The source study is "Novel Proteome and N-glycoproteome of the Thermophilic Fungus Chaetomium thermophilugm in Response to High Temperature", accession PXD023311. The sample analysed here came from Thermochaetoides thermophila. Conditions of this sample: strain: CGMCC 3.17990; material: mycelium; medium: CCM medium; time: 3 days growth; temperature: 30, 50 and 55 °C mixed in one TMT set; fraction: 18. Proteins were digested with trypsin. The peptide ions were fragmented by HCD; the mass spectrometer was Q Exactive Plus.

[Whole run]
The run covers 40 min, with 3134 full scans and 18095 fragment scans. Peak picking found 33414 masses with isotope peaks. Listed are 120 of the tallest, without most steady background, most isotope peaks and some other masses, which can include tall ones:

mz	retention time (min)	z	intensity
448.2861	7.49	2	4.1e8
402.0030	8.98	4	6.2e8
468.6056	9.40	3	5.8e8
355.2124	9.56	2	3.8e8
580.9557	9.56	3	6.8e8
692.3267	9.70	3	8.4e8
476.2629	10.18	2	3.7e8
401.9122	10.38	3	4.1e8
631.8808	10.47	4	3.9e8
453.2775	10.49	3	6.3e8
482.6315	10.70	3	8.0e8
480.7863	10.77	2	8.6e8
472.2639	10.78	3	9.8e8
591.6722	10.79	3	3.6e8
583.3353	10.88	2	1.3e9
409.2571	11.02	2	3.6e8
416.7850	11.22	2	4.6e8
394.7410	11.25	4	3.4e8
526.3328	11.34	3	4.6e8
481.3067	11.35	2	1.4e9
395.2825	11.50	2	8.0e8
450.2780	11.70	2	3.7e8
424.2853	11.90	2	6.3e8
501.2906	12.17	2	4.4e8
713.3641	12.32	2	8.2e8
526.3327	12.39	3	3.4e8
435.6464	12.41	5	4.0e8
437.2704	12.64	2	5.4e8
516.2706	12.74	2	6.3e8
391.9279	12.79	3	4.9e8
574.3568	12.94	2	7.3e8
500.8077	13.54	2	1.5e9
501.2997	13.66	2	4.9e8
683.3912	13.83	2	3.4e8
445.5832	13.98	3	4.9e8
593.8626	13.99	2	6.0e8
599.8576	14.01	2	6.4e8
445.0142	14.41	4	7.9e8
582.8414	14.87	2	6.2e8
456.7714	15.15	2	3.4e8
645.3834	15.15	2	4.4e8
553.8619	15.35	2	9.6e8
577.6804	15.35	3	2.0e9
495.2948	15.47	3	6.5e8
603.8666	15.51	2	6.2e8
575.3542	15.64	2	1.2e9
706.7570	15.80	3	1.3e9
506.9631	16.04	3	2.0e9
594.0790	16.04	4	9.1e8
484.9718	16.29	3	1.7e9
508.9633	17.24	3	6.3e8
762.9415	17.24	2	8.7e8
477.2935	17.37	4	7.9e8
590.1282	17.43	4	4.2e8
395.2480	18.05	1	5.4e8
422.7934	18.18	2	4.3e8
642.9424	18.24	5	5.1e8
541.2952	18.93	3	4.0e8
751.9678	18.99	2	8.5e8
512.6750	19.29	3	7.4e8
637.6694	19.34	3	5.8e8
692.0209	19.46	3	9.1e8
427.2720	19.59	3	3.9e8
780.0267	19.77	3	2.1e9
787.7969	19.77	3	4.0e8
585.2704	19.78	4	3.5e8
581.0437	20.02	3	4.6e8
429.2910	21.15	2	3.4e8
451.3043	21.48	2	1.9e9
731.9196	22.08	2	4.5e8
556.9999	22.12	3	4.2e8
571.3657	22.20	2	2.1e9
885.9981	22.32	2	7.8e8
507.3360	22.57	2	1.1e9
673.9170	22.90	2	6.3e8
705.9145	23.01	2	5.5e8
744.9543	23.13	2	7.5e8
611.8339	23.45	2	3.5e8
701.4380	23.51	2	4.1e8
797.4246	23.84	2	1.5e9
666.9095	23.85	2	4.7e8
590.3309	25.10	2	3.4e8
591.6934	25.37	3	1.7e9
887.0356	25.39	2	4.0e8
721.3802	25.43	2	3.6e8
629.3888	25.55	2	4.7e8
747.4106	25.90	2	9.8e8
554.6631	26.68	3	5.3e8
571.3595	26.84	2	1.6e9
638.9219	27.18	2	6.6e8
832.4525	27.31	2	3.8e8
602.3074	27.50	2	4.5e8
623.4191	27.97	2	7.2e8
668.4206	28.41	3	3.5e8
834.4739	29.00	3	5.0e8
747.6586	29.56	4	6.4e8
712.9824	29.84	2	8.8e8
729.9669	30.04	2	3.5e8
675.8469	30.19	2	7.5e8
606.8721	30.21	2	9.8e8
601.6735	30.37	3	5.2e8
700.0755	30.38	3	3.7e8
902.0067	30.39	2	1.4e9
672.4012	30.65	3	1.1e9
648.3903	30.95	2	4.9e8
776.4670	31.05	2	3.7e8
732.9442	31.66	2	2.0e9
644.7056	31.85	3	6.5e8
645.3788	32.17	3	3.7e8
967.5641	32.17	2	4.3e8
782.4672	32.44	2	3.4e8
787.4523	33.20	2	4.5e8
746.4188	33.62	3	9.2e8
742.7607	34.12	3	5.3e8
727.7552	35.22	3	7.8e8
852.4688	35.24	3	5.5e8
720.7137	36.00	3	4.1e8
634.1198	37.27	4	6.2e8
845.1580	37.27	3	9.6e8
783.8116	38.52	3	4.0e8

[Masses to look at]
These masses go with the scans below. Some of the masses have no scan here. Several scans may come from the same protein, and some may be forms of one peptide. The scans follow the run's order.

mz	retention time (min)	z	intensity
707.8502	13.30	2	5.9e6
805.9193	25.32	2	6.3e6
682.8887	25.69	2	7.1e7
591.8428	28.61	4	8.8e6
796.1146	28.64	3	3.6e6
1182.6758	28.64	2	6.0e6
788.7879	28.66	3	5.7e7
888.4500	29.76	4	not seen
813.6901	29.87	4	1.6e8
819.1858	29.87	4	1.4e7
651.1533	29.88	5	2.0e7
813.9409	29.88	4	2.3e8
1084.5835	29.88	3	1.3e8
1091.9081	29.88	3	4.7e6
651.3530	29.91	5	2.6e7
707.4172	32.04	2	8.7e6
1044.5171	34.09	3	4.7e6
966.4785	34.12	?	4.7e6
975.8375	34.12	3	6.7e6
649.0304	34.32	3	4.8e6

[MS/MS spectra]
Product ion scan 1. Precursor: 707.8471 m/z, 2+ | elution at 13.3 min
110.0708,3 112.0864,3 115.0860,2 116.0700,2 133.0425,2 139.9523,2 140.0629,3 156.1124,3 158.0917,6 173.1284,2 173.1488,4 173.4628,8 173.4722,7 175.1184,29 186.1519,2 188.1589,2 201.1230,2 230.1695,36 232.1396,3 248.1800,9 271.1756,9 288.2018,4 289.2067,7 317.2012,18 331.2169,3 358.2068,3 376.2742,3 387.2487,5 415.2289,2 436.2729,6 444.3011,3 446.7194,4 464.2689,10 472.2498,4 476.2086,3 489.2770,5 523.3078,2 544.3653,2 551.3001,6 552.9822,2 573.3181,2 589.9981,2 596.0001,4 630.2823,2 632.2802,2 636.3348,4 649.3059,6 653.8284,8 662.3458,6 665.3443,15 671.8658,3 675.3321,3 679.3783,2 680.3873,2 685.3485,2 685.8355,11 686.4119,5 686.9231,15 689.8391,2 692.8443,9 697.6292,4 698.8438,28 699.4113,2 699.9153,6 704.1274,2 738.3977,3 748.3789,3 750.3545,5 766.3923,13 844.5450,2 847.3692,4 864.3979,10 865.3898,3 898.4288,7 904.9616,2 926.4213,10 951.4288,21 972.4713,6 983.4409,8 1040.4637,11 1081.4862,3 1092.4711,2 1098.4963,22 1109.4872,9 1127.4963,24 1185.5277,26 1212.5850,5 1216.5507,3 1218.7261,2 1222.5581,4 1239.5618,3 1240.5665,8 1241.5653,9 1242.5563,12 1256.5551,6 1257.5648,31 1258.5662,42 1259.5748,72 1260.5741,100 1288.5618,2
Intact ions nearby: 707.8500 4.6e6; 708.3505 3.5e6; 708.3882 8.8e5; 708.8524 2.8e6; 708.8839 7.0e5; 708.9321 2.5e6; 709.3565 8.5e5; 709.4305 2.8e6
Peak identities:
* 175.12 = y1
* 288.20 = y2
* 489.28 = y5
* 649.31 = y6
* 750.35 = y7
* 864.40 = y8
* 951.43 = y9
* 1098.50 = y10
* 317.20 = b1
* 464.27 = b2
* 551.30 = b3
* 665.34 = b4
* 766.39 = b5
* 926.42 = b6
* 983.44 = b7
* 1040.46 = b8
* 1127.50 = b9
* 158.09 = y1-NH3
* 271.18 = y2-NH3
* 358.21 = y3-NH3
* 415.23 = y4-NH3
* 472.25 = y5-NH3
* 632.28 = y6-NH3
* 847.37 = y8-NH3
* 748.38 = b5-H2O
* 1109.49 = b9-H2O
* 1222.56 = b10-H2O
* 289.21 = a1
* 436.27 = a2
* 523.31 = a3
* 738.40 = a5
* 898.43 = a6
* 698.84 = parent-H2O++
* 112.09 = immonium R-NH3
* 133.04 = immonium C(cam)
* 230.17 = cleaved tag
Sequence: (+229.16)-SFSNTC(+57.02)GGSLR
Confidence: firm, 99%
Other possibilities: none
Source protein: Hydrolase-like protein (CTHT_0039210, G0S3X4, Chaetomium thermophilum)

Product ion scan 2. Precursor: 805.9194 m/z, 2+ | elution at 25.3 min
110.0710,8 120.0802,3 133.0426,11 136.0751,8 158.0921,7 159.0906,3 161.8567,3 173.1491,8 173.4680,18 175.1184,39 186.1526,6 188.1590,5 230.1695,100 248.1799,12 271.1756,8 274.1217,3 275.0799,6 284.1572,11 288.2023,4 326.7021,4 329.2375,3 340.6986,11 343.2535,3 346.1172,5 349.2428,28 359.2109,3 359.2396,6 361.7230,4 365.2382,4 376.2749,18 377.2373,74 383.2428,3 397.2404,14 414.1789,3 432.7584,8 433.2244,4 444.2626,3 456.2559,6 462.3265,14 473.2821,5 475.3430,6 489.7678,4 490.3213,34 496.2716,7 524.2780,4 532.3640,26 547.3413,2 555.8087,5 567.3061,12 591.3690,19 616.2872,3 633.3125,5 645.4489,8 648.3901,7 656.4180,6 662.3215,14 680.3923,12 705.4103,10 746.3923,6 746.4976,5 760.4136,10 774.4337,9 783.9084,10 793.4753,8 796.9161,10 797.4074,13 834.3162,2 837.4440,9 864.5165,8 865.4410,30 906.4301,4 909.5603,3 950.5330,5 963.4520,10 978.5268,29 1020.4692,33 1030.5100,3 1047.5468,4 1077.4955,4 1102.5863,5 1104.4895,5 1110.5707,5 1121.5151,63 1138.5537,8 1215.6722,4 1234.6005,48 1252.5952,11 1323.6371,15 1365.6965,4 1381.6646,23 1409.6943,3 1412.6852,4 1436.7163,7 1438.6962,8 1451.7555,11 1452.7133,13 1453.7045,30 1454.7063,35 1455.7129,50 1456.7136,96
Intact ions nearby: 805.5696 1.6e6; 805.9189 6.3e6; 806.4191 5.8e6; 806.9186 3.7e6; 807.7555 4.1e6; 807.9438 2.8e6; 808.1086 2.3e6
Peak identities:
* 175.12 = y1
* 288.20 = y2
* 359.24 = y3
* 473.28 = y4
* 633.31 = y5
* 746.39 = y6
* 906.43 = y7
* 963.45 = y8
* 1020.47 = y9
* 1121.52 = y10
* 1234.60 = y11
* 377.24 = b1
* 490.32 = b2
* 591.37 = b3
* 648.39 = b4
* 705.41 = b5
* 865.44 = b6
* 978.53 = b7
* 1138.55 = b8
* 1252.60 = b9
* 1323.64 = b10
* 1436.72 = b11
* 158.09 = y1-NH3
* 271.18 = y2-NH3
* 456.26 = y4-NH3
* 616.29 = y5-NH3
* 1104.49 = y10-NH3
* 349.24 = a1
* 462.33 = a2
* 837.44 = a6
* 950.53 = a7
* 796.92 = parent-H2O++
* 797.41 = parent-NH3++
* 274.12 = internal C(+57.02)L
* 275.08 = internal C(+57.02)N
* 346.12 = internal C(+57.02)NA
* 120.08 = immonium F
* 133.04 = immonium C(cam)
* 230.17 = cleaved tag
Sequence: (+229.16)-FITGGC(+57.02)LC(+57.02)NAIR
Confidence: firm, 99%
Other possibilities: none
Source protein: CENP-V/GFA domain-containing protein (CTHT_0034940, G0S6H5, Chaetomium thermophilum)

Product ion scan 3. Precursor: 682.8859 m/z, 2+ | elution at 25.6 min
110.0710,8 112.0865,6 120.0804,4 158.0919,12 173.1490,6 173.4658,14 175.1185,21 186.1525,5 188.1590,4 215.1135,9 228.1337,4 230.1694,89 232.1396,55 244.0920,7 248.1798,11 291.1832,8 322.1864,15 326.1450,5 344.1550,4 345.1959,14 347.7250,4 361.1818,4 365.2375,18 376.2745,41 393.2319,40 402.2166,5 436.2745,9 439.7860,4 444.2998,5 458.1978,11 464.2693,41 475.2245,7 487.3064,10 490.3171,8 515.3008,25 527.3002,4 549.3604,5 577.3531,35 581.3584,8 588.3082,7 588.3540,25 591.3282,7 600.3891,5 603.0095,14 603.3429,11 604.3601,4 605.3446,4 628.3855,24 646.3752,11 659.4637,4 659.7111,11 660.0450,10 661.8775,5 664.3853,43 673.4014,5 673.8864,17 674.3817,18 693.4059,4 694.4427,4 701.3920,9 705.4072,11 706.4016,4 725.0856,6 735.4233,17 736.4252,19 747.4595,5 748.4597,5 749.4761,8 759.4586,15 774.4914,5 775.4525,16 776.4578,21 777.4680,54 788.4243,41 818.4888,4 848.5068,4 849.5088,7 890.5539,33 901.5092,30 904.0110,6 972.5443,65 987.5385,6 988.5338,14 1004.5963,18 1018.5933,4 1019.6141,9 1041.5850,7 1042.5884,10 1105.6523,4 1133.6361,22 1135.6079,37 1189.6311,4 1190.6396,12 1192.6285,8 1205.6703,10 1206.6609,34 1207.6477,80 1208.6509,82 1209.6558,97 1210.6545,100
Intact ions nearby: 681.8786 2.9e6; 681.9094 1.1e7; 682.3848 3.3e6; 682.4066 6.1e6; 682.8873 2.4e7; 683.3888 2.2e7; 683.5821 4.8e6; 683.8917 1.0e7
Peak identities:
* 175.12 = y1
* 232.14 = y2
* 361.18 = y3
* 475.22 = y4
* 588.31 = y5
* 701.39 = y6
* 788.42 = y7
* 901.51 = y8
* 972.54 = y9
* 393.23 = b1
* 464.27 = b2
* 577.35 = b3
* 664.39 = b4
* 777.47 = b5
* 890.55 = b6
* 1004.60 = b7
* 1133.64 = b8
* 158.09 = y1-NH3
* 215.11 = y2-NH3
* 344.16 = y3-NH3
* 458.20 = y4-NH3
* 646.38 = b4-H2O
* 759.46 = b5-H2O
* 365.24 = a1
* 436.27 = a2
* 549.36 = a3
* 749.48 = a5
* 673.89 = parent-H2O++
* 674.38 = parent-NH3++
* 112.09 = immonium R-NH3
* 230.17 = cleaved tag
Sequence: (+229.16)-YAISLLNEGR
Confidence: firm, 99%
Other possibilities: none
Source protein: Short/branched chain specific acyl-CoA dehydrogenase, mitochondrial (CTHT_0037110, G0S7P9, Chaetomium thermophilum)
Further peaks fit a co-eluting peptide: (+229.16)-DGLIFPDK(+229.16), charge 2, m/z 681.91; its peaks: y1 376.27, b2 402.22, b3 515.30, y3 588.35, b4 628.39, y4 735.42, b5 775.45, y5 848.51, b7 987.54

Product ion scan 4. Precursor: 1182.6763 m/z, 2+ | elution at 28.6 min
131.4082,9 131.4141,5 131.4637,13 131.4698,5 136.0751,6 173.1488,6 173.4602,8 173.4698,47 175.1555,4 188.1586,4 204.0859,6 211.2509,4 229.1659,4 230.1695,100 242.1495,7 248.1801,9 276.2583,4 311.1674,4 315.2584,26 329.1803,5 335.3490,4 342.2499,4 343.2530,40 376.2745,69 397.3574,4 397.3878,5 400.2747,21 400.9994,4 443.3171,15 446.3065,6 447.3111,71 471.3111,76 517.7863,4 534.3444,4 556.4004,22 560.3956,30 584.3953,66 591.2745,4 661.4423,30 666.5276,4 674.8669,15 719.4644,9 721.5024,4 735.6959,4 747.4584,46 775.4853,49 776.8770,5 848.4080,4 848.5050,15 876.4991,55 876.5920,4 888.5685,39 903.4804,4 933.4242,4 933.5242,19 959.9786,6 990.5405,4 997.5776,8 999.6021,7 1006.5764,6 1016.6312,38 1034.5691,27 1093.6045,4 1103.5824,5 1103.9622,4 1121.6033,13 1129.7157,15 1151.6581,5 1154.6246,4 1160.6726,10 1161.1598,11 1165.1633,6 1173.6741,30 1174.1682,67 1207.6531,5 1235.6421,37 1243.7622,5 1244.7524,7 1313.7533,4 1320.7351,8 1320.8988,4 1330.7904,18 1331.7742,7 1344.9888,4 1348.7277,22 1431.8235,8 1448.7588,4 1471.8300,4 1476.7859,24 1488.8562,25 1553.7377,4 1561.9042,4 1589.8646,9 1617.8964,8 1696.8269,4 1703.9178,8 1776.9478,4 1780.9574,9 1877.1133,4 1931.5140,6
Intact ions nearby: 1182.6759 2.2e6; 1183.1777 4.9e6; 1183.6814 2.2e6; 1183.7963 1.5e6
Peak identities:
* 376.27 = y1
* 447.31 = y2
* 560.40 = y3
* 661.44 = y4
* 775.49 = y5
* 888.57 = y6
* 1016.63 = y7
* 1129.72 = y8
* 1243.76 = y9
* 1330.79 = y10
* 1431.82 = y11
* 1488.86 = y12
* 1617.90 = y13
* 1780.96 = y14
* 343.25 = b1
* 400.27 = b2
* 471.31 = b3
* 584.40 = b4
* 747.46 = b5
* 876.50 = b6
* 933.52 = b7
* 1034.57 = b8
* 1121.60 = b9
* 1235.64 = b10
* 1348.73 = b11
* 1476.79 = b12
* 1589.86 = b13
* 1703.92 = b14
* 999.60 = y7-NH3
* 1313.75 = y10-NH3
* 1471.83 = y12-NH3
* 1103.58 = b9-H2O
* 315.26 = a1
* 443.32 = a3
* 556.40 = a4
* 719.46 = a5
* 848.51 = a6
* 1006.58 = a8
* 1093.60 = a9
* 1207.65 = a10
* 1320.74 = a11
* 1173.67 = parent-H2O++
* 1174.17 = parent-NH3++
* 242.15 = internal IQ
* 329.18 = internal LNT
* 136.08 = immonium Y
* 230.17 = cleaved tag
Sequence: (+229.16)-IGAIYEGTSNIQLNTIAK(+229.16)
Confidence: firm, 99%
Other possibilities: none
Source protein: Short/branched chain specific acyl-CoA dehydrogenase, mitochondrial (CTHT_0037110, G0S7P9, Chaetomium thermophilum)

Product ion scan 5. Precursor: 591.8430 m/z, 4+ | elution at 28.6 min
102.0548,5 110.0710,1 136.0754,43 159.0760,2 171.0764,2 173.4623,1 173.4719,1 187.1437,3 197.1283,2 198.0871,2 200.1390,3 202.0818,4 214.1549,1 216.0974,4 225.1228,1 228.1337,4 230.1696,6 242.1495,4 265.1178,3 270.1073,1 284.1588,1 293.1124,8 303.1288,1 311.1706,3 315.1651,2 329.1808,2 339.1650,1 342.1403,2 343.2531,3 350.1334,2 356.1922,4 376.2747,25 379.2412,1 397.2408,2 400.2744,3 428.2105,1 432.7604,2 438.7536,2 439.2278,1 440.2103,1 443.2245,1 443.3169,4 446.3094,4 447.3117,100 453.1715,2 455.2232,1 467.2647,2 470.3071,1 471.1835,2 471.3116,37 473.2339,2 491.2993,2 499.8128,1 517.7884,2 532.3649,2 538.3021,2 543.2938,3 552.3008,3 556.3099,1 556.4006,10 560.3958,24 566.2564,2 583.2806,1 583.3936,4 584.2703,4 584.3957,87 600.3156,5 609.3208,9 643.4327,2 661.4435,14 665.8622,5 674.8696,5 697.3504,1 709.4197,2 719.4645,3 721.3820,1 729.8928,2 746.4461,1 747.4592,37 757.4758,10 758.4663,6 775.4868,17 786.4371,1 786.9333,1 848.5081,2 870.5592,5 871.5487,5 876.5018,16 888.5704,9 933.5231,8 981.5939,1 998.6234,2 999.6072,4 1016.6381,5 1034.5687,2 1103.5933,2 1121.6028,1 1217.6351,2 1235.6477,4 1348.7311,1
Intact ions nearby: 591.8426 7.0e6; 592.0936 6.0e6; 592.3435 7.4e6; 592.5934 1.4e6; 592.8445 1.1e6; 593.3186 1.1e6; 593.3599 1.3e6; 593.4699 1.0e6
Same neutral mass as scan 4, at another charge and at about the same time. Shared peaks include that scan's b11, y1, y2, y3, y4, y5, y6 and y7.
Peak identities:
* 376.27 = y1
* 447.31 = y2
* 560.40 = y3
* 661.44 = y4
* 775.49 = y5
* 888.57 = y6
* 1016.64 = y7
* 343.25 = b1
* 400.27 = b2
* 471.31 = b3
* 584.40 = b4
* 747.46 = b5
* 876.50 = b6
* 933.52 = b7
* 1034.57 = b8
* 1121.60 = b9
* 1235.65 = b10
* 1348.73 = b11
* 643.43 = y4-H2O
* 757.48 = y5-H2O
* 758.47 = y5-NH3
* 379.24 = y5-H2O++
* 870.56 = y6-H2O
* 871.55 = y6-NH3
* 998.62 = y7-H2O
* 999.61 = y7-NH3
* 499.81 = y7-H2O++
* 1103.59 = b9-H2O
* 1217.64 = b10-H2O
* 443.32 = a3
* 556.40 = a4
* 719.46 = a5
* 848.51 = a6
* 159.08 = internal GT
* 198.09 = internal NT-H2O
* 200.14 = internal NI-CO
* 202.08 = internal SN
* 214.15 = internal IQ-CO
* 216.10 = internal NT
* 228.13 = internal NI
* 242.15 = internal IQ
* 265.12 = internal YE-CO
* 293.11 = internal YE
* 303.13 = internal TSN
* 311.17 = internal LNT-H2O
* 315.17 = internal SNI
* 329.18 = internal LNT
* 350.13 = internal YEG
* 356.19 = internal NIQ
* 443.22 = internal SNIQ
* 102.05 = immonium E
* 136.08 = immonium Y
* 230.17 = cleaved tag
Sequence: (+229.16)-IGAIYEGTSNIQLNTIAK(+229.16)
Confidence: firm, 99%
Other possibilities: none
Source protein: Short/branched chain specific acyl-CoA dehydrogenase, mitochondrial (CTHT_0037110, G0S7P9, Chaetomium thermophilum)

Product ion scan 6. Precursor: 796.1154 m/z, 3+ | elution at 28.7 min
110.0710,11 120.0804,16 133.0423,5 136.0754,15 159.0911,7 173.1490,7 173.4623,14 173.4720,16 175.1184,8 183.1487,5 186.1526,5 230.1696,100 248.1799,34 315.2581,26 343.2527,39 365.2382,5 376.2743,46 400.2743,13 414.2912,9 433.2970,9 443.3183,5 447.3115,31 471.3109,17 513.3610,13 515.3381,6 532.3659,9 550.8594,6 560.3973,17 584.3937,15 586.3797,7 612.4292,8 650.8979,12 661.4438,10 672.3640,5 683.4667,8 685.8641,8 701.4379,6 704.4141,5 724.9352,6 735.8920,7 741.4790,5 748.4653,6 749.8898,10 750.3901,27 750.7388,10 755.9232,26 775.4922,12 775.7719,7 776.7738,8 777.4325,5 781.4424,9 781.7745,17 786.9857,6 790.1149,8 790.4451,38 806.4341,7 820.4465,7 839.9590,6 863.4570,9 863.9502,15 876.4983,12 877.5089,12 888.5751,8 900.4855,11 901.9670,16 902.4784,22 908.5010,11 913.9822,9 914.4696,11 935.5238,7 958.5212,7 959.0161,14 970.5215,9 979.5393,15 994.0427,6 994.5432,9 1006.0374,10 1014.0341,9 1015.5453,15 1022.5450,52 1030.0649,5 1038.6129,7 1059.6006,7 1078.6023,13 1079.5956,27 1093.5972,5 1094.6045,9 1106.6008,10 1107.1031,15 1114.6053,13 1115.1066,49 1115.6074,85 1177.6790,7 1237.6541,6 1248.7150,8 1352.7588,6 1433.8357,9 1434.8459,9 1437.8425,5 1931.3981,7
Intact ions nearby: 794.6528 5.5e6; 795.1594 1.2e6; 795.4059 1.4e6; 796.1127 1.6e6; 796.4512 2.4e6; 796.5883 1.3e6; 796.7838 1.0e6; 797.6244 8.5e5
Peak identities: -
Sequence: none found

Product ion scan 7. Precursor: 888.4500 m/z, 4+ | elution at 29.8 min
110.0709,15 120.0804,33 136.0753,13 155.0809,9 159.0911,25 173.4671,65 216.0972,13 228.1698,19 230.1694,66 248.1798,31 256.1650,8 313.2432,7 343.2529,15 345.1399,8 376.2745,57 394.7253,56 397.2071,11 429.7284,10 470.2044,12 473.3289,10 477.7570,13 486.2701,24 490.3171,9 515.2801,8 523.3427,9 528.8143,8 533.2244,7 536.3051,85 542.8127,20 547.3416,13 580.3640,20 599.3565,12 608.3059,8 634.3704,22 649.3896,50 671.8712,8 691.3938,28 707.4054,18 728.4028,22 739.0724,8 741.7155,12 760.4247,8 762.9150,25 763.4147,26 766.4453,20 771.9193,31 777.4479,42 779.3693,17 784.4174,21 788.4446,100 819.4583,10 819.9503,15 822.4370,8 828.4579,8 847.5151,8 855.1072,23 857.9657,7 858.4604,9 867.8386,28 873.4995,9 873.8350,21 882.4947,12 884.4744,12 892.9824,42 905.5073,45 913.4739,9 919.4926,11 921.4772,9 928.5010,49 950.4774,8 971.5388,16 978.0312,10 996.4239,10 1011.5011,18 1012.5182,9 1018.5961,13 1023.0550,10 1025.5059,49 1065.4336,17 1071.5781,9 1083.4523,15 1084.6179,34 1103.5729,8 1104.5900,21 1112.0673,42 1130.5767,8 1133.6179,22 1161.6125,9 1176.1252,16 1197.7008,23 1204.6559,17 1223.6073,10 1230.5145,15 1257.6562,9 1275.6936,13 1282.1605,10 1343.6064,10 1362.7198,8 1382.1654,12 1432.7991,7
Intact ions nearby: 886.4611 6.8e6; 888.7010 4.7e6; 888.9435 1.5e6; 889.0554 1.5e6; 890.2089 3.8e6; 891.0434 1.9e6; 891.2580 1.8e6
Peak identities:
* 376.27 = y1
* 490.32 = y2
* 547.34 = y3
* 634.37 = y4
* 691.39 = y5
* 788.44 = y6
* 394.73 = y6++
* 1023.06 = y15++
* 1104.59 = y16++
* 608.31 = b3
* 779.37 = b5
* 996.42 = b7
* 1083.45 = b8
* 1230.51 = b9
* 1343.61 = b10
* 1025.51 = b13++
* 1130.58 = b15++
* 1223.61 = b17++
* 1382.17 = b20++
* 1065.43 = b8-H2O
* 397.21 = internal PLAD
* 707.41 = internal YWK(+229.16)
* 120.08 = immonium F
* 136.08 = immonium Y
* 159.09 = immonium W
* 230.17 = cleaved tag
Sequence: (+229.16)-AFC(+57.02)GNC(+57.02)GSFIYWK(+229.16)PLADSTEPGSGNK(+229.16)
Confidence: firm, 99%
Other possibilities: none
Source protein: CENP-V/GFA domain-containing protein (CTHT_0034940, G0S6H5, Chaetomium thermophilum)

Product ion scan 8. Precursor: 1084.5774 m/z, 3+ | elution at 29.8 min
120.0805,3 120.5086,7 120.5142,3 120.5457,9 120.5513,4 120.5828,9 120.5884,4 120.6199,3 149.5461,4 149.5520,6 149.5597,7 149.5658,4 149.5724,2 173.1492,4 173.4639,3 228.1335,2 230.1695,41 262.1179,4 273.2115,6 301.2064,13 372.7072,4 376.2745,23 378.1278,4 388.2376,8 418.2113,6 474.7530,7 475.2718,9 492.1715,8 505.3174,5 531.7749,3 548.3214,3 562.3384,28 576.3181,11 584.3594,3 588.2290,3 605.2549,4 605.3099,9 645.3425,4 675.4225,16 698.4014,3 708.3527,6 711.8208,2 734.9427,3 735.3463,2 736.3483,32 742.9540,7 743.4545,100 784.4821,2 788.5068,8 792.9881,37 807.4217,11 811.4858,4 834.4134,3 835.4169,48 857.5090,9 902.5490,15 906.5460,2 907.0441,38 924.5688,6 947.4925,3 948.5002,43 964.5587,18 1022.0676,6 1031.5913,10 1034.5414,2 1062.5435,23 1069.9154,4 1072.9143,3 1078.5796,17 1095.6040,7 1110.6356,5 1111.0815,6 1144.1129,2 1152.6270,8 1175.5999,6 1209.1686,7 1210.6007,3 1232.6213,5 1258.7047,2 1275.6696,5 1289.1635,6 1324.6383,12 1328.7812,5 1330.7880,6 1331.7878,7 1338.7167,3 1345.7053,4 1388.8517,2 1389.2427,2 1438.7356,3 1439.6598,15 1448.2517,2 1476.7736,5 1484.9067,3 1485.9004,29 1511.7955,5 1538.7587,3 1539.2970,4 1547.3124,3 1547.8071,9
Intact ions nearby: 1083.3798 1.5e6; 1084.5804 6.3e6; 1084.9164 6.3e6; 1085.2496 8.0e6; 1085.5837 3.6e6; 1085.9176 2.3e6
Peak identities:
* 376.27 = y1
* 505.32 = y2
* 562.34 = y3
* 675.42 = y4
* 788.51 = y5
* 902.55 = y6
* 1031.59 = y7
* 1388.85 = y8
* 1485.90 = y9
* 743.45 = y9++
* 792.99 = y10++
* 857.51 = y11++
* 907.04 = y12++
* 964.56 = y13++
* 1022.07 = y14++
* 1095.60 = y15++
* 1152.63 = y16++
* 1209.17 = y17++
* 1258.70 = y18++
* 1338.72 = y19++
* 1389.24 = y20++
* 301.21 = b1
* 388.24 = b2
* 475.27 = b3
* 576.32 = b4
* 736.35 = b5
* 835.42 = b6
* 948.50 = b7
* 1062.54 = b8
* 1324.64 = b10
* 1439.66 = b11
* 1111.08 = b16++
* 1175.60 = b17++
* 1232.62 = b18++
* 1289.16 = b19++
* 1345.71 = b20++
* 1438.74 = b22++
* 734.94 = y9-NH3++
* 784.48 = y10-NH3++
* 1144.11 = y16-NH3++
* 273.21 = a1
* 548.32 = a4
* 708.35 = a5
* 807.42 = a6
* 1034.54 = a8
* 1078.58 = parent-H2O+++
* 228.13 = internal LN
* 262.12 = internal NF
* 378.13 = internal FDD
* 492.17 = internal NFDD
* 584.36 = internal PK(+229.16)E
* 698.40 = internal PK(+229.16)EN
* 811.49 = internal PK(+229.16)ENL
* 924.57 = internal PK(+229.16)ENLL
* 120.08 = immonium F
* 230.17 = cleaved tag
Sequence: (+229.16)-ASSTC(+57.02)VLNFDDVEVPK(+229.16)ENLLGEK(+229.16)
Confidence: good, 90%
Other possibilities: none
Source protein: Short/branched chain specific acyl-CoA dehydrogenase, mitochondrial (CTHT_0037110, G0S7P9, Chaetomium thermophilum)

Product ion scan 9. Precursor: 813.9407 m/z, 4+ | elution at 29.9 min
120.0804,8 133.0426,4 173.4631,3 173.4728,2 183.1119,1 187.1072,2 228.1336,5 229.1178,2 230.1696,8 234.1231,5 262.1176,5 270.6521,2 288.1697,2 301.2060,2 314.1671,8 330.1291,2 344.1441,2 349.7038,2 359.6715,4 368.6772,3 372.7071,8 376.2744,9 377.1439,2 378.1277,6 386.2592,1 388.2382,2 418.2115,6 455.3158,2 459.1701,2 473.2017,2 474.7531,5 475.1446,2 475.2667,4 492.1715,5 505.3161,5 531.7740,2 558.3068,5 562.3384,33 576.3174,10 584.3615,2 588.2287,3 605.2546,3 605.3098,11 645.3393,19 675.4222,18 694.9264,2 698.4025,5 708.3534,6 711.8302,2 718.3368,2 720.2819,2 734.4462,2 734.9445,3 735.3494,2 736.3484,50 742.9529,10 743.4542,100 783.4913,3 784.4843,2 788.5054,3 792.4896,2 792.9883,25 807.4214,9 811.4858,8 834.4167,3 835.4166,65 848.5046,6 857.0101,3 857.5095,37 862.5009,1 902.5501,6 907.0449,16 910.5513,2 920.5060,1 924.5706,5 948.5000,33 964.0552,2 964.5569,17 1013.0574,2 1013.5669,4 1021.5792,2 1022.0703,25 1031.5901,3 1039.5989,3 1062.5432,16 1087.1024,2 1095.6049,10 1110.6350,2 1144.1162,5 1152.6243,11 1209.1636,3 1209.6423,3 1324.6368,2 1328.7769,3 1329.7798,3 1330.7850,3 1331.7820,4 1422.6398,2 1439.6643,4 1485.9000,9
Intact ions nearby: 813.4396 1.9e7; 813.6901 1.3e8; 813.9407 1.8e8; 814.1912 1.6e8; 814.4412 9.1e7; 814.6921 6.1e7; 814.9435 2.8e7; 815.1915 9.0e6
Peak identities:
* 376.27 = y1
* 505.32 = y2
* 562.34 = y3
* 675.42 = y4
* 788.51 = y5
* 902.55 = y6
* 1031.59 = y7
* 694.93 = y8++
* 1485.90 = y9
* 743.45 = y9++
* 792.99 = y10++
* 857.51 = y11++
* 907.04 = y12++
* 964.56 = y13++
* 1022.07 = y14++
* 1095.60 = y15++
* 1152.62 = y16++
* 1209.16 = y17++
* 301.21 = b1
* 388.24 = b2
* 475.27 = b3
* 576.32 = b4
* 736.35 = b5
* 835.42 = b6
* 948.50 = b7
* 1062.54 = b8
* 1324.64 = b10
* 1439.66 = b11
* 734.45 = y9-H2O++
* 734.94 = y9-NH3++
* 848.50 = y11-H2O++
* 1013.06 = y14-H2O++
* 1144.12 = y16-NH3++
* 558.31 = b4-H2O
* 718.34 = b5-H2O
* 1422.64 = b11-NH3
* 708.35 = a5
* 807.42 = a6
* 920.51 = a7
* 228.13 = internal LN
* 229.12 = internal VE
* 234.12 = internal NF-CO
* 262.12 = internal NF
* 330.13 = internal DDV
* 344.14 = internal DVE
* 377.14 = internal NFD
* 378.13 = internal FDD
* 455.32 = internal PK(+229.16)
* 459.17 = internal DDVE
* 492.17 = internal NFDD
* 584.36 = internal PK(+229.16)E
* 698.40 = internal PK(+229.16)EN
* 811.49 = internal PK(+229.16)ENL
* 924.57 = internal PK(+229.16)ENLL
* 120.08 = immonium F
* 133.04 = immonium C(cam)
* 230.17 = cleaved tag
* 1013.57 = y14-H2O++ iso1
Sequence: (+229.16)-ASSTC(+57.02)VLNFDDVEVPK(+229.16)ENLLGEK(+229.16) picked at isotope +1
Confidence: firm, 99%
Other possibilities: none
Source protein: Short/branched chain specific acyl-CoA dehydrogenase, mitochondrial (CTHT_0037110, G0S7P9, Chaetomium thermophilum)

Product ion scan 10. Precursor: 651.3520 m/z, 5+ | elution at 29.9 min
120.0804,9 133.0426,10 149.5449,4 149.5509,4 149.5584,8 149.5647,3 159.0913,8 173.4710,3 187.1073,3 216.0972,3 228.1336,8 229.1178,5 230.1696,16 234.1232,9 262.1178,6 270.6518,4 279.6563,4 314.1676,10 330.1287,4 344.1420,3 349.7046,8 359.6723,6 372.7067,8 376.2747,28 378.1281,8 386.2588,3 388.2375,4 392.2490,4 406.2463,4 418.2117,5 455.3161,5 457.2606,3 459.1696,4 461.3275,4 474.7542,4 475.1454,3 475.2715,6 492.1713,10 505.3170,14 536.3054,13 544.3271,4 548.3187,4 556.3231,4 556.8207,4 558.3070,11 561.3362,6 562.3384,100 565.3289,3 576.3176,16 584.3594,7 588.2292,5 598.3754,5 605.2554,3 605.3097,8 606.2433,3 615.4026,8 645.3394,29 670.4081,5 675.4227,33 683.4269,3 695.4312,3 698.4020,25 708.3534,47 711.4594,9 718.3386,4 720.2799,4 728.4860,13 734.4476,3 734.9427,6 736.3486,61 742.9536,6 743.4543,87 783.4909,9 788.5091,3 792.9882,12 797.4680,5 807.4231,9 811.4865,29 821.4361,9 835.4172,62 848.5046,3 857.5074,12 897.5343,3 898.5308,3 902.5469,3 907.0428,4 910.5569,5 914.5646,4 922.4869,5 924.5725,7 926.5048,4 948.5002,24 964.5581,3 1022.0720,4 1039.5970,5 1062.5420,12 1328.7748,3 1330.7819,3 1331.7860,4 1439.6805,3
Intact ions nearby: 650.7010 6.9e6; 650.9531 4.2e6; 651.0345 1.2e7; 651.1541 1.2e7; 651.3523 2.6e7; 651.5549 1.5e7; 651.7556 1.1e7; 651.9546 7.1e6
Peak identities:
* 376.27 = y1
* 505.32 = y2
* 562.34 = y3
* 675.42 = y4
* 788.51 = y5
* 902.55 = y6
* 743.45 = y9++
* 792.99 = y10++
* 857.51 = y11++
* 907.04 = y12++
* 964.56 = y13++
* 1022.07 = y14++
* 926.50 = y20+++
* 388.24 = b2
* 475.27 = b3
* 576.32 = b4
* 736.35 = b5
* 835.42 = b6
* 948.50 = b7
* 1062.54 = b8
* 544.33 = y3-H2O
* 734.45 = y9-H2O++
* 734.94 = y9-NH3++
* 848.50 = y11-H2O++
* 898.53 = y12-NH3++
* 457.26 = b3-H2O
* 558.31 = b4-H2O
* 718.34 = b5-H2O
* 548.32 = a4
* 708.35 = a5
* 807.42 = a6
* 228.13 = internal LN
* 229.12 = internal VE
* 234.12 = internal NF-CO
* 262.12 = internal NF
* 330.13 = internal DDV
* 344.14 = internal DVE
* 378.13 = internal FDD
* 455.32 = internal PK(+229.16)
* 459.17 = internal DDVE
* 492.17 = internal NFDD
* 584.36 = internal PK(+229.16)E
* 683.43 = internal EVPK(+229.16)
* 698.40 = internal PK(+229.16)EN
* 811.49 = internal PK(+229.16)ENL
* 924.57 = internal PK(+229.16)ENLL
* 120.08 = immonium F
* 133.04 = immonium C(cam)
* 230.17 = cleaved tag
Sequence: (+229.16)-ASSTC(+57.02)VLNFDDVEVPK(+229.16)ENLLGEK(+229.16) picked at isotope +1
Confidence: firm, 99%
Other possibilities: none
Source protein: Short/branched chain specific acyl-CoA dehydrogenase, mitochondrial (CTHT_0037110, G0S7P9, Chaetomium thermophilum)

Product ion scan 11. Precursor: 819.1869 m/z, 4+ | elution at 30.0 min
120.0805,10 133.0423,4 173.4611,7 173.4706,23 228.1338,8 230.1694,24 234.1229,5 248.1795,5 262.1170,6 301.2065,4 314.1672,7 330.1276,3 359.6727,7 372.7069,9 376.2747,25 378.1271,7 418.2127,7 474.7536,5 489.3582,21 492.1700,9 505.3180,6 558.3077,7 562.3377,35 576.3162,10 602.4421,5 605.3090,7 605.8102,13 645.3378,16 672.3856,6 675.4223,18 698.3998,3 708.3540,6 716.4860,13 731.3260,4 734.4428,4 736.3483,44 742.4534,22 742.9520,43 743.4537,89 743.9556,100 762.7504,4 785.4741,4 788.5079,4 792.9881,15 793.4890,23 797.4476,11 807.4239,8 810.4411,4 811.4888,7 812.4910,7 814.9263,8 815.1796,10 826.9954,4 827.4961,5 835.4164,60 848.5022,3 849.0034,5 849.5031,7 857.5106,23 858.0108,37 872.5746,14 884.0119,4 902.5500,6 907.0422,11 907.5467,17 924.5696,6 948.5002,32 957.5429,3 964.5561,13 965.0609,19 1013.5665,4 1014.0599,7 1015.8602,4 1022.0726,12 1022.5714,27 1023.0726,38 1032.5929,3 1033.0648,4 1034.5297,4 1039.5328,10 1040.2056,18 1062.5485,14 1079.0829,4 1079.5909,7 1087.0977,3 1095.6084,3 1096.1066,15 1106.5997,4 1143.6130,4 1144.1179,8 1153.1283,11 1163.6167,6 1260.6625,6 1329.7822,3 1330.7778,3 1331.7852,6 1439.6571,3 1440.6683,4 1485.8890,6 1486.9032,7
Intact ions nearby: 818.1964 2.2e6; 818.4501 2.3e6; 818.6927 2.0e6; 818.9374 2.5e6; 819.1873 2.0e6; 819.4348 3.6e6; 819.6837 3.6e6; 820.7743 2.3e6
Relative to scan 8, this peptide measures about 22.01 Da heavier. The peaks in common include scan 8's y5, y6, y9, y9++, y10++, y11++, y12++ and y13++. Moved by the same mass, divided by the ion's charge: that scan's y14++ to 1033.06, y15++ to 1106.60, y16++ to 1163.62.
Peak identities:
* 376.27 = y1
* 505.32 = y2
* 562.34 = y3
* 675.42 = y4
* 788.51 = y5
* 902.55 = y6
* 1485.89 = y9
* 743.45 = y9++
* 792.99 = y10++
* 857.51 = y11++
* 907.04 = y12++
* 964.56 = y13++
* 1033.06 = y14++
* 1106.60 = y15++
* 1163.62 = y16++
* 301.21 = b1
* 576.32 = b4
* 736.35 = b5
* 835.42 = b6
* 948.50 = b7
* 1062.55 = b8
* 734.44 = y9-H2O++
* 848.50 = y11-H2O++
* 849.00 = y11-NH3++
* 558.31 = b4-H2O
* 708.35 = a5
* 807.42 = a6
* 814.93 = parent-NH3++++
* 698.40 = internal PK(+229.16)EN
* 811.49 = internal PK(+229.16)ENL
* 924.57 = internal PK(+229.16)ENLL
* 120.08 = immonium F
* 133.04 = immonium C(cam)
* 230.17 = cleaved tag
* 743.96 = y9++ iso1
* 793.49 = y10++ iso1
* 812.49 = internal PK(+229.16)ENL iso1
* 815.18 = parent-NH3++++ iso1
* 849.50 = y11-NH3++ iso1
* 858.01 = y11++ iso1
* 907.55 = y12++ iso1
* 965.06 = y13++ iso1
* 1486.90 = y9 iso1
Sequence: (+229.16)-ASSTC(+57.02)VLNFDDVEVPK(+229.16)ENLLGEK(+229.16) with a sodium ion in place of a proton (+21.982 Da) (unlocalised)
Confidence: good, 90%
Other possibilities: none
Source protein: Short/branched chain specific acyl-CoA dehydrogenase, mitochondrial (CTHT_0037110, G0S7P9, Chaetomium thermophilum)

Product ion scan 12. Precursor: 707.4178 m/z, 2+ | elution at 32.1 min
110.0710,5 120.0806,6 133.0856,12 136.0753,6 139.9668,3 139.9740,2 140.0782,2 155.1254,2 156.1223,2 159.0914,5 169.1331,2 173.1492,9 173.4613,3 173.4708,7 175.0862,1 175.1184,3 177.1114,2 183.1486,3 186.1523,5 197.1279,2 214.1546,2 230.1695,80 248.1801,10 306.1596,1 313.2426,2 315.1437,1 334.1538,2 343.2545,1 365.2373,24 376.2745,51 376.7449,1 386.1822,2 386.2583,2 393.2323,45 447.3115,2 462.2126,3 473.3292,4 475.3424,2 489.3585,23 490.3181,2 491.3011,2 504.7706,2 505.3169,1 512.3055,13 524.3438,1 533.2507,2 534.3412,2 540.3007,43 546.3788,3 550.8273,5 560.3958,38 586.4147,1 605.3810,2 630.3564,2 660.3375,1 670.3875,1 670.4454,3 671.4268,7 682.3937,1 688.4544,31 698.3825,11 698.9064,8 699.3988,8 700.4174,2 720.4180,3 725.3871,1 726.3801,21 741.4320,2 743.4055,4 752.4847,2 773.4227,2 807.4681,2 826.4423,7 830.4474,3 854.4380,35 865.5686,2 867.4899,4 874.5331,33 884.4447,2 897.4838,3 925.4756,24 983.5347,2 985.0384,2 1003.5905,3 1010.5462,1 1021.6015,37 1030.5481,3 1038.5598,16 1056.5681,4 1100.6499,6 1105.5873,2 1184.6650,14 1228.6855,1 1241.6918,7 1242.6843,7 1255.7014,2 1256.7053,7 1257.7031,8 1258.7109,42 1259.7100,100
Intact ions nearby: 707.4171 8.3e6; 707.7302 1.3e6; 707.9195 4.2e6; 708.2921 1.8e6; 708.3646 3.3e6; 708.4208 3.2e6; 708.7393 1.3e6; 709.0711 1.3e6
Peak identities:
* 376.27 = y1
* 489.36 = y2
* 560.40 = y3
* 688.45 = y4
* 874.53 = y5
* 1021.60 = y6
* 393.23 = b1
* 540.30 = b2
* 726.38 = b3
* 854.44 = b4
* 925.48 = b5
* 1038.56 = b6
* 670.45 = y4-H2O
* 671.43 = y4-NH3
* 365.24 = a1
* 512.31 = a2
* 698.38 = a3
* 826.44 = a4
* 897.48 = a5
* 698.91 = parent-NH3++
* 306.16 = internal FW-CO
* 315.14 = internal WQ
* 334.15 = internal FW
* 386.18 = internal WQA
* 462.21 = internal FWQ
* 533.25 = internal FWQA
* 120.08 = immonium F
* 136.08 = immonium Y
* 159.09 = immonium W
* 230.17 = cleaved tag
Sequence: (+229.16)-YFWQALK(+229.16)
Confidence: firm, 99%
Other possibilities: none
Source protein: Putative nicotinamide mononucleotide transmembrane transporter protein (CTHT_0050380, G0SD11, Chaetomium thermophilum)

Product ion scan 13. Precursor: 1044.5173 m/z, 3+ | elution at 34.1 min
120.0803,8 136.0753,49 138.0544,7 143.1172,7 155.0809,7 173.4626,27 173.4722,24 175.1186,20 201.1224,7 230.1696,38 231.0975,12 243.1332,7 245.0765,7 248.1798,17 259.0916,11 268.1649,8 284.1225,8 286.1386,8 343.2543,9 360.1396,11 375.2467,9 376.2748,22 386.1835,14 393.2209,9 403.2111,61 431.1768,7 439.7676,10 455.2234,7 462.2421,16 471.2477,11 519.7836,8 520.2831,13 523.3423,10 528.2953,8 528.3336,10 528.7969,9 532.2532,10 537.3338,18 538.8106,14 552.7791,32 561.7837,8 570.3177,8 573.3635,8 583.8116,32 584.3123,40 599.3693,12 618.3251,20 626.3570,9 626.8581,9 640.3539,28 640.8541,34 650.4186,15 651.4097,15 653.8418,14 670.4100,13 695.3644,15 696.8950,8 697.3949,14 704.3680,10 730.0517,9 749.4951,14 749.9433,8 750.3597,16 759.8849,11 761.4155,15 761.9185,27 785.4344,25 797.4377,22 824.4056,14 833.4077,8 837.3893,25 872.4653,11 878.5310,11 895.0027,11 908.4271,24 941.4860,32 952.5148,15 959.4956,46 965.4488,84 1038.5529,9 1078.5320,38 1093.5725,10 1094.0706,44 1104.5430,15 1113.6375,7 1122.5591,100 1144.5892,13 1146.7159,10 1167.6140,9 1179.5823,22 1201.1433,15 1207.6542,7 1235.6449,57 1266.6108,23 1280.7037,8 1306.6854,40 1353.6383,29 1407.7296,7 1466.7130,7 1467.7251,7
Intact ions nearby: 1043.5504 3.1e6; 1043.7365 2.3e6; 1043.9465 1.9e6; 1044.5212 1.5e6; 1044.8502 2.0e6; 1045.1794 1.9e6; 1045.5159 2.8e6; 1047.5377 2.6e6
Peak identities:
* 175.12 = y1
* 403.21 = y3
* 532.25 = y4
* 750.36 = y6
* 837.39 = y7
* 908.43 = y8
* 965.45 = y9
* 1078.53 = y10
* 1179.58 = y11
* 1266.61 = y12
* 1353.64 = y13
* 343.25 = b1
* 528.33 = b3
* 599.37 = b4
* 670.41 = b5
* 785.43 = b6
* 872.47 = b7
* 959.50 = b8
* 1122.56 = b9
* 1235.64 = b10
* 1306.69 = b11
* 1407.73 = b12
* 386.18 = y3-NH3
* 941.49 = b8-H2O
* 1104.54 = b9-H2O
* 1207.65 = a10
* 201.12 = internal LS
* 231.10 = internal TE
* 243.13 = internal EL
* 259.09 = internal EE
* 360.14 = internal TEE
* 431.18 = internal ATEE
* 120.08 = immonium F
* 136.08 = immonium Y
* 230.17 = cleaved tag
Sequence: (+229.16)-IGQAADSSYIATEELSSTLGASFAEPMR
Confidence: firm, 99%
Other possibilities: none
Source protein: mRNA-capping enzyme subunit alpha (CTHT_0023020, G0S4P1, Chaetomium thermophilum)

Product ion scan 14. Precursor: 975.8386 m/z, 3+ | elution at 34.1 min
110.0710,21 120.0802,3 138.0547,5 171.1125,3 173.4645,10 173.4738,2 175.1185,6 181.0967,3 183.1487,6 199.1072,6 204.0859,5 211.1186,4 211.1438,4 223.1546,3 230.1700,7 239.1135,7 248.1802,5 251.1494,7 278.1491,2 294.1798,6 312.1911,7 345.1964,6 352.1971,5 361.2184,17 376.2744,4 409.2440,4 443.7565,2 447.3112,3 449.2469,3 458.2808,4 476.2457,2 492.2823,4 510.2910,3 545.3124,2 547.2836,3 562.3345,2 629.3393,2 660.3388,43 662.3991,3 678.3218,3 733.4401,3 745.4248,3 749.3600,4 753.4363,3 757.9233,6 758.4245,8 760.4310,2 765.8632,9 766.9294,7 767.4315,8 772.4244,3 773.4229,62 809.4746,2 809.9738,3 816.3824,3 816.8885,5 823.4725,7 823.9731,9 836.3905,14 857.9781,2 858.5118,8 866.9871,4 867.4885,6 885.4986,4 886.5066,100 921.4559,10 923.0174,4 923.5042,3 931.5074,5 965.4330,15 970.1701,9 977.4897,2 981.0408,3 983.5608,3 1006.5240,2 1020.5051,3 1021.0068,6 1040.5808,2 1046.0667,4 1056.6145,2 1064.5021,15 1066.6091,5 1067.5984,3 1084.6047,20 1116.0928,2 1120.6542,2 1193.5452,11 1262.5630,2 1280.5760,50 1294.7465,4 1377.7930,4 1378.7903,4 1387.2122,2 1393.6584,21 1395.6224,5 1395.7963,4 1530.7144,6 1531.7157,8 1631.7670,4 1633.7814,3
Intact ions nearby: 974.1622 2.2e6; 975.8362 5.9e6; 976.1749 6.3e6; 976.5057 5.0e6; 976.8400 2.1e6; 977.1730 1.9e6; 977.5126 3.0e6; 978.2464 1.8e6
Peak identities:
* 175.12 = y1
* 361.22 = y3
* 476.25 = y4
* 547.28 = y5
* 678.32 = y6
* 749.36 = y7
* 836.39 = y8
* 965.43 = y9
* 1064.50 = y10
* 1193.55 = y11
* 1280.58 = y12
* 1393.66 = y13
* 1530.71 = y14
* 765.86 = y14++
* 1631.77 = y15
* 816.38 = y15++
* 921.46 = y17++
* 1020.51 = y19++
* 345.20 = b1
* 458.28 = b2
* 545.31 = b3
* 660.34 = b4
* 773.42 = b5
* 886.51 = b6
* 983.56 = b7
* 1084.60 = b8
* 1294.75 = b10
* 1395.80 = b11
* 766.93 = b12++
* 823.47 = b13++
* 866.99 = b14++
* 931.51 = b15++
* 981.04 = b16++
* 1262.56 = y12-H2O
* 757.92 = b12-H2O++
* 857.98 = b14-H2O++
* 745.42 = a5
* 858.51 = a6
* 1056.61 = a8
* 970.17 = parent-NH3+++
* 171.11 = internal PT-CO
* 181.10 = internal PT-H2O
* 183.15 = internal IP-CO
* 199.11 = internal PT
* 211.12 = internal TH-CO
* 211.14 = internal IP
* 223.15 = internal HL-CO
* 239.11 = internal TH
* 251.15 = internal HL
* 294.18 = internal IPT-H2O
* 312.19 = internal IPT
* 352.20 = internal ITH
* 409.24 = internal IPTP
* 449.25 = internal PITH
* 510.29 = internal PTPIT
* 562.33 = internal PITHL
* 110.07 = immonium H
* 230.17 = cleaved tag
* 758.42 = b12-H2O++ iso1
* 767.43 = b12++ iso1
* 816.89 = y15++ iso1
* 823.97 = b13++ iso1
* 867.49 = b14++ iso1
* 1021.01 = y19++ iso1
* 1531.72 = y14 iso1
Sequence: (+229.16)-DISDLIPTPITHLSEVESAMADSVR
Confidence: firm, 99%
Other possibilities: none
Source protein: Short/branched chain specific acyl-CoA dehydrogenase, mitochondrial (CTHT_0037110, G0S7P9, Chaetomium thermophilum)

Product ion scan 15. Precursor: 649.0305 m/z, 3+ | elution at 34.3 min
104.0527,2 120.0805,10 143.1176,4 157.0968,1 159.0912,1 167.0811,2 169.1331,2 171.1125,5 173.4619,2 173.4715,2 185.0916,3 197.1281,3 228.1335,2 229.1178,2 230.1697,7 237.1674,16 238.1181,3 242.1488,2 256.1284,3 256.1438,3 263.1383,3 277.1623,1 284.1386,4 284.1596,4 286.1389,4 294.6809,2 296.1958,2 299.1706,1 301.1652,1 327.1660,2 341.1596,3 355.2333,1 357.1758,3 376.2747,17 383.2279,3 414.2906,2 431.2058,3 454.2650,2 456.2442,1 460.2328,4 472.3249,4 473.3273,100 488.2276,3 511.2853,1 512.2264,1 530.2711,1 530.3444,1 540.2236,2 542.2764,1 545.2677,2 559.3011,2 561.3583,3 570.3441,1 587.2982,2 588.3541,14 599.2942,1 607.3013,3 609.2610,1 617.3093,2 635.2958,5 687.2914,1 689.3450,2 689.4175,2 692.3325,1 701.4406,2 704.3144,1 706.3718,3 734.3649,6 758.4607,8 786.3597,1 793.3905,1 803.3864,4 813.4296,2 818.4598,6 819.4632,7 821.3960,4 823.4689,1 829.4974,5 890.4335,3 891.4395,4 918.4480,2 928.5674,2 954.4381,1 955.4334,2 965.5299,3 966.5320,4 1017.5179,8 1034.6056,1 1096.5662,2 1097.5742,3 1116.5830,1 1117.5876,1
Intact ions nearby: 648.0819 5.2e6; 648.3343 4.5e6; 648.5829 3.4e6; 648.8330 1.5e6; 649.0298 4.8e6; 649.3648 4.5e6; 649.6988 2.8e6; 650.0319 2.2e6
Peak identities:
* 376.27 = y1
* 473.33 = y2
* 237.17 = y2++
* 588.35 = y3
* 294.68 = y3++
* 701.44 = y4
* 758.46 = y5
* 829.50 = y6
* 928.57 = y7
* 488.23 = b4
* 635.30 = b5
* 734.36 = b6
* 821.40 = b7
* 918.45 = b8
* 1017.52 = b9
* 1116.58 = b10
* 570.34 = y3-H2O
* 284.14 = b3-H2O
* 803.39 = b7-H2O
* 460.23 = a4
* 607.30 = a5
* 706.37 = a6
* 143.12 = internal VA-CO
* 157.10 = internal SP-CO
* 167.08 = internal SP-H2O
* 169.13 = internal PV-CO
* 171.11 = internal VA
* 185.09 = internal SP
* 197.13 = internal PV
* 228.13 = internal VAG
* 229.12 = internal LD
* 242.15 = internal AGL
* 284.16 = internal VSP
* 286.14 = internal GLD
* 296.20 = internal PVV
* 341.16 = internal GPW
* 357.18 = internal AGLD
* 383.23 = internal VSPV
* 431.21 = internal PWF
* 530.27 = internal PWFV
* 617.31 = internal PWFVS
* 120.08 = immonium F
* 159.09 = immonium W
* 230.17 = cleaved tag
* 1117.59 = b10 iso1
Sequence: FGPWFVSPVVAGLDPK(+229.16)
Confidence: firm, 99%
Other possibilities: none
Source protein: Proteasome subunit beta (CTHT_0054190, G0SBN3, Chaetomium thermophilum)

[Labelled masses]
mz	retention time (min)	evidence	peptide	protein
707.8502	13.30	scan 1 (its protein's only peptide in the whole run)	(+229.16)-SFSNTC(+57.02)GGSLR	Hydrolase-like protein (G0S3X4) (rests on one peptide)
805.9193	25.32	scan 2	(+229.16)-FITGGC(+57.02)LC(+57.02)NAIR	CENP-V/GFA domain-containing protein (G0S6H5)
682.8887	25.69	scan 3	(+229.16)-YAISLLNEGR	Short/branched chain specific acyl-CoA dehydrogenase, mitochondrial (G0S7P9)
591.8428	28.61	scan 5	(+229.16)-IGAIYEGTSNIQLNTIAK(+229.16)	Short/branched chain specific acyl-CoA dehydrogenase, mitochondrial (G0S7P9)
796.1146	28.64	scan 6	unassigned	-
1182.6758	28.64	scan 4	(+229.16)-IGAIYEGTSNIQLNTIAK(+229.16)	Short/branched chain specific acyl-CoA dehydrogenase, mitochondrial (G0S7P9)
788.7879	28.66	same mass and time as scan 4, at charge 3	(+229.16)-IGAIYEGTSNIQLNTIAK(+229.16)	Short/branched chain specific acyl-CoA dehydrogenase, mitochondrial (G0S7P9)
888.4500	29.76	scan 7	(+229.16)-AFC(+57.02)GNC(+57.02)GSFIYWK(+229.16)PLADSTEPGSGNK(+229.16)	CENP-V/GFA domain-containing protein (G0S6H5)
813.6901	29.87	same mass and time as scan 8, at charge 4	(+229.16)-ASSTC(+57.02)VLNFDDVEVPK(+229.16)ENLLGEK(+229.16)	Short/branched chain specific acyl-CoA dehydrogenase, mitochondrial (G0S7P9)
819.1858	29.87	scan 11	(+229.16)-ASSTC(+57.02)VLNFDDVEVPK(+229.16)ENLLGEK(+229.16) plus a sodium ion in place of a proton (+21.982 Da), site not determined	Short/branched chain specific acyl-CoA dehydrogenase, mitochondrial (G0S7P9)
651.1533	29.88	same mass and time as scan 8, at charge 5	(+229.16)-ASSTC(+57.02)VLNFDDVEVPK(+229.16)ENLLGEK(+229.16)	Short/branched chain specific acyl-CoA dehydrogenase, mitochondrial (G0S7P9)
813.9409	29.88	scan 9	(+229.16)-ASSTC(+57.02)VLNFDDVEVPK(+229.16)ENLLGEK(+229.16) picked at isotope +1	Short/branched chain specific acyl-CoA dehydrogenase, mitochondrial (G0S7P9)
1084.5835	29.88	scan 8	(+229.16)-ASSTC(+57.02)VLNFDDVEVPK(+229.16)ENLLGEK(+229.16)	Short/branched chain specific acyl-CoA dehydrogenase, mitochondrial (G0S7P9)
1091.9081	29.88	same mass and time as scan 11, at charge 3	(+229.16)-ASSTC(+57.02)VLNFDDVEVPK(+229.16)ENLLGEK(+229.16), carrying a sodium ion in place of a proton (+21.982 Da) at an undetermined site	Short/branched chain specific acyl-CoA dehydrogenase, mitochondrial (G0S7P9)
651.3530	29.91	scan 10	(+229.16)-ASSTC(+57.02)VLNFDDVEVPK(+229.16)ENLLGEK(+229.16) picked at isotope +1	Short/branched chain specific acyl-CoA dehydrogenase, mitochondrial (G0S7P9)
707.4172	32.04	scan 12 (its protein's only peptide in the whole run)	(+229.16)-YFWQALK(+229.16)	Putative nicotinamide mononucleotide transmembrane transporter protein (G0SD11) (rests on one peptide)
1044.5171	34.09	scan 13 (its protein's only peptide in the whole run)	(+229.16)-IGQAADSSYIATEELSSTLGASFAEPMR	mRNA-capping enzyme subunit alpha (G0S4P1) (rests on one peptide)
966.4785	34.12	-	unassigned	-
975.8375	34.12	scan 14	(+229.16)-DISDLIPTPITHLSEVESAMADSVR	Short/branched chain specific acyl-CoA dehydrogenase, mitochondrial (G0S7P9)
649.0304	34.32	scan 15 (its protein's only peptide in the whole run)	FGPWFVSPVVAGLDPK(+229.16)	Proteasome subunit beta (G0SBN3) (rests on one peptide)

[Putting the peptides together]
- Scans 2 and 7: 2 peptides of CENP-V/GFA domain-containing protein (CTHT_0034940, G0S6H5, Chaetomium thermophilum). These scans cover residues 15-26 and 97-122 of its 195 residues.
- Scans 3, 4, 5, 8, 9, 10, 11 and 14: 4 peptides of Short/branched chain specific acyl-CoA dehydrogenase, mitochondrial (CTHT_0037110, G0S7P9, Chaetomium thermophilum). These scans cover residues 46-70, 258-280, 286-295 and 411-428 of its 436 residues.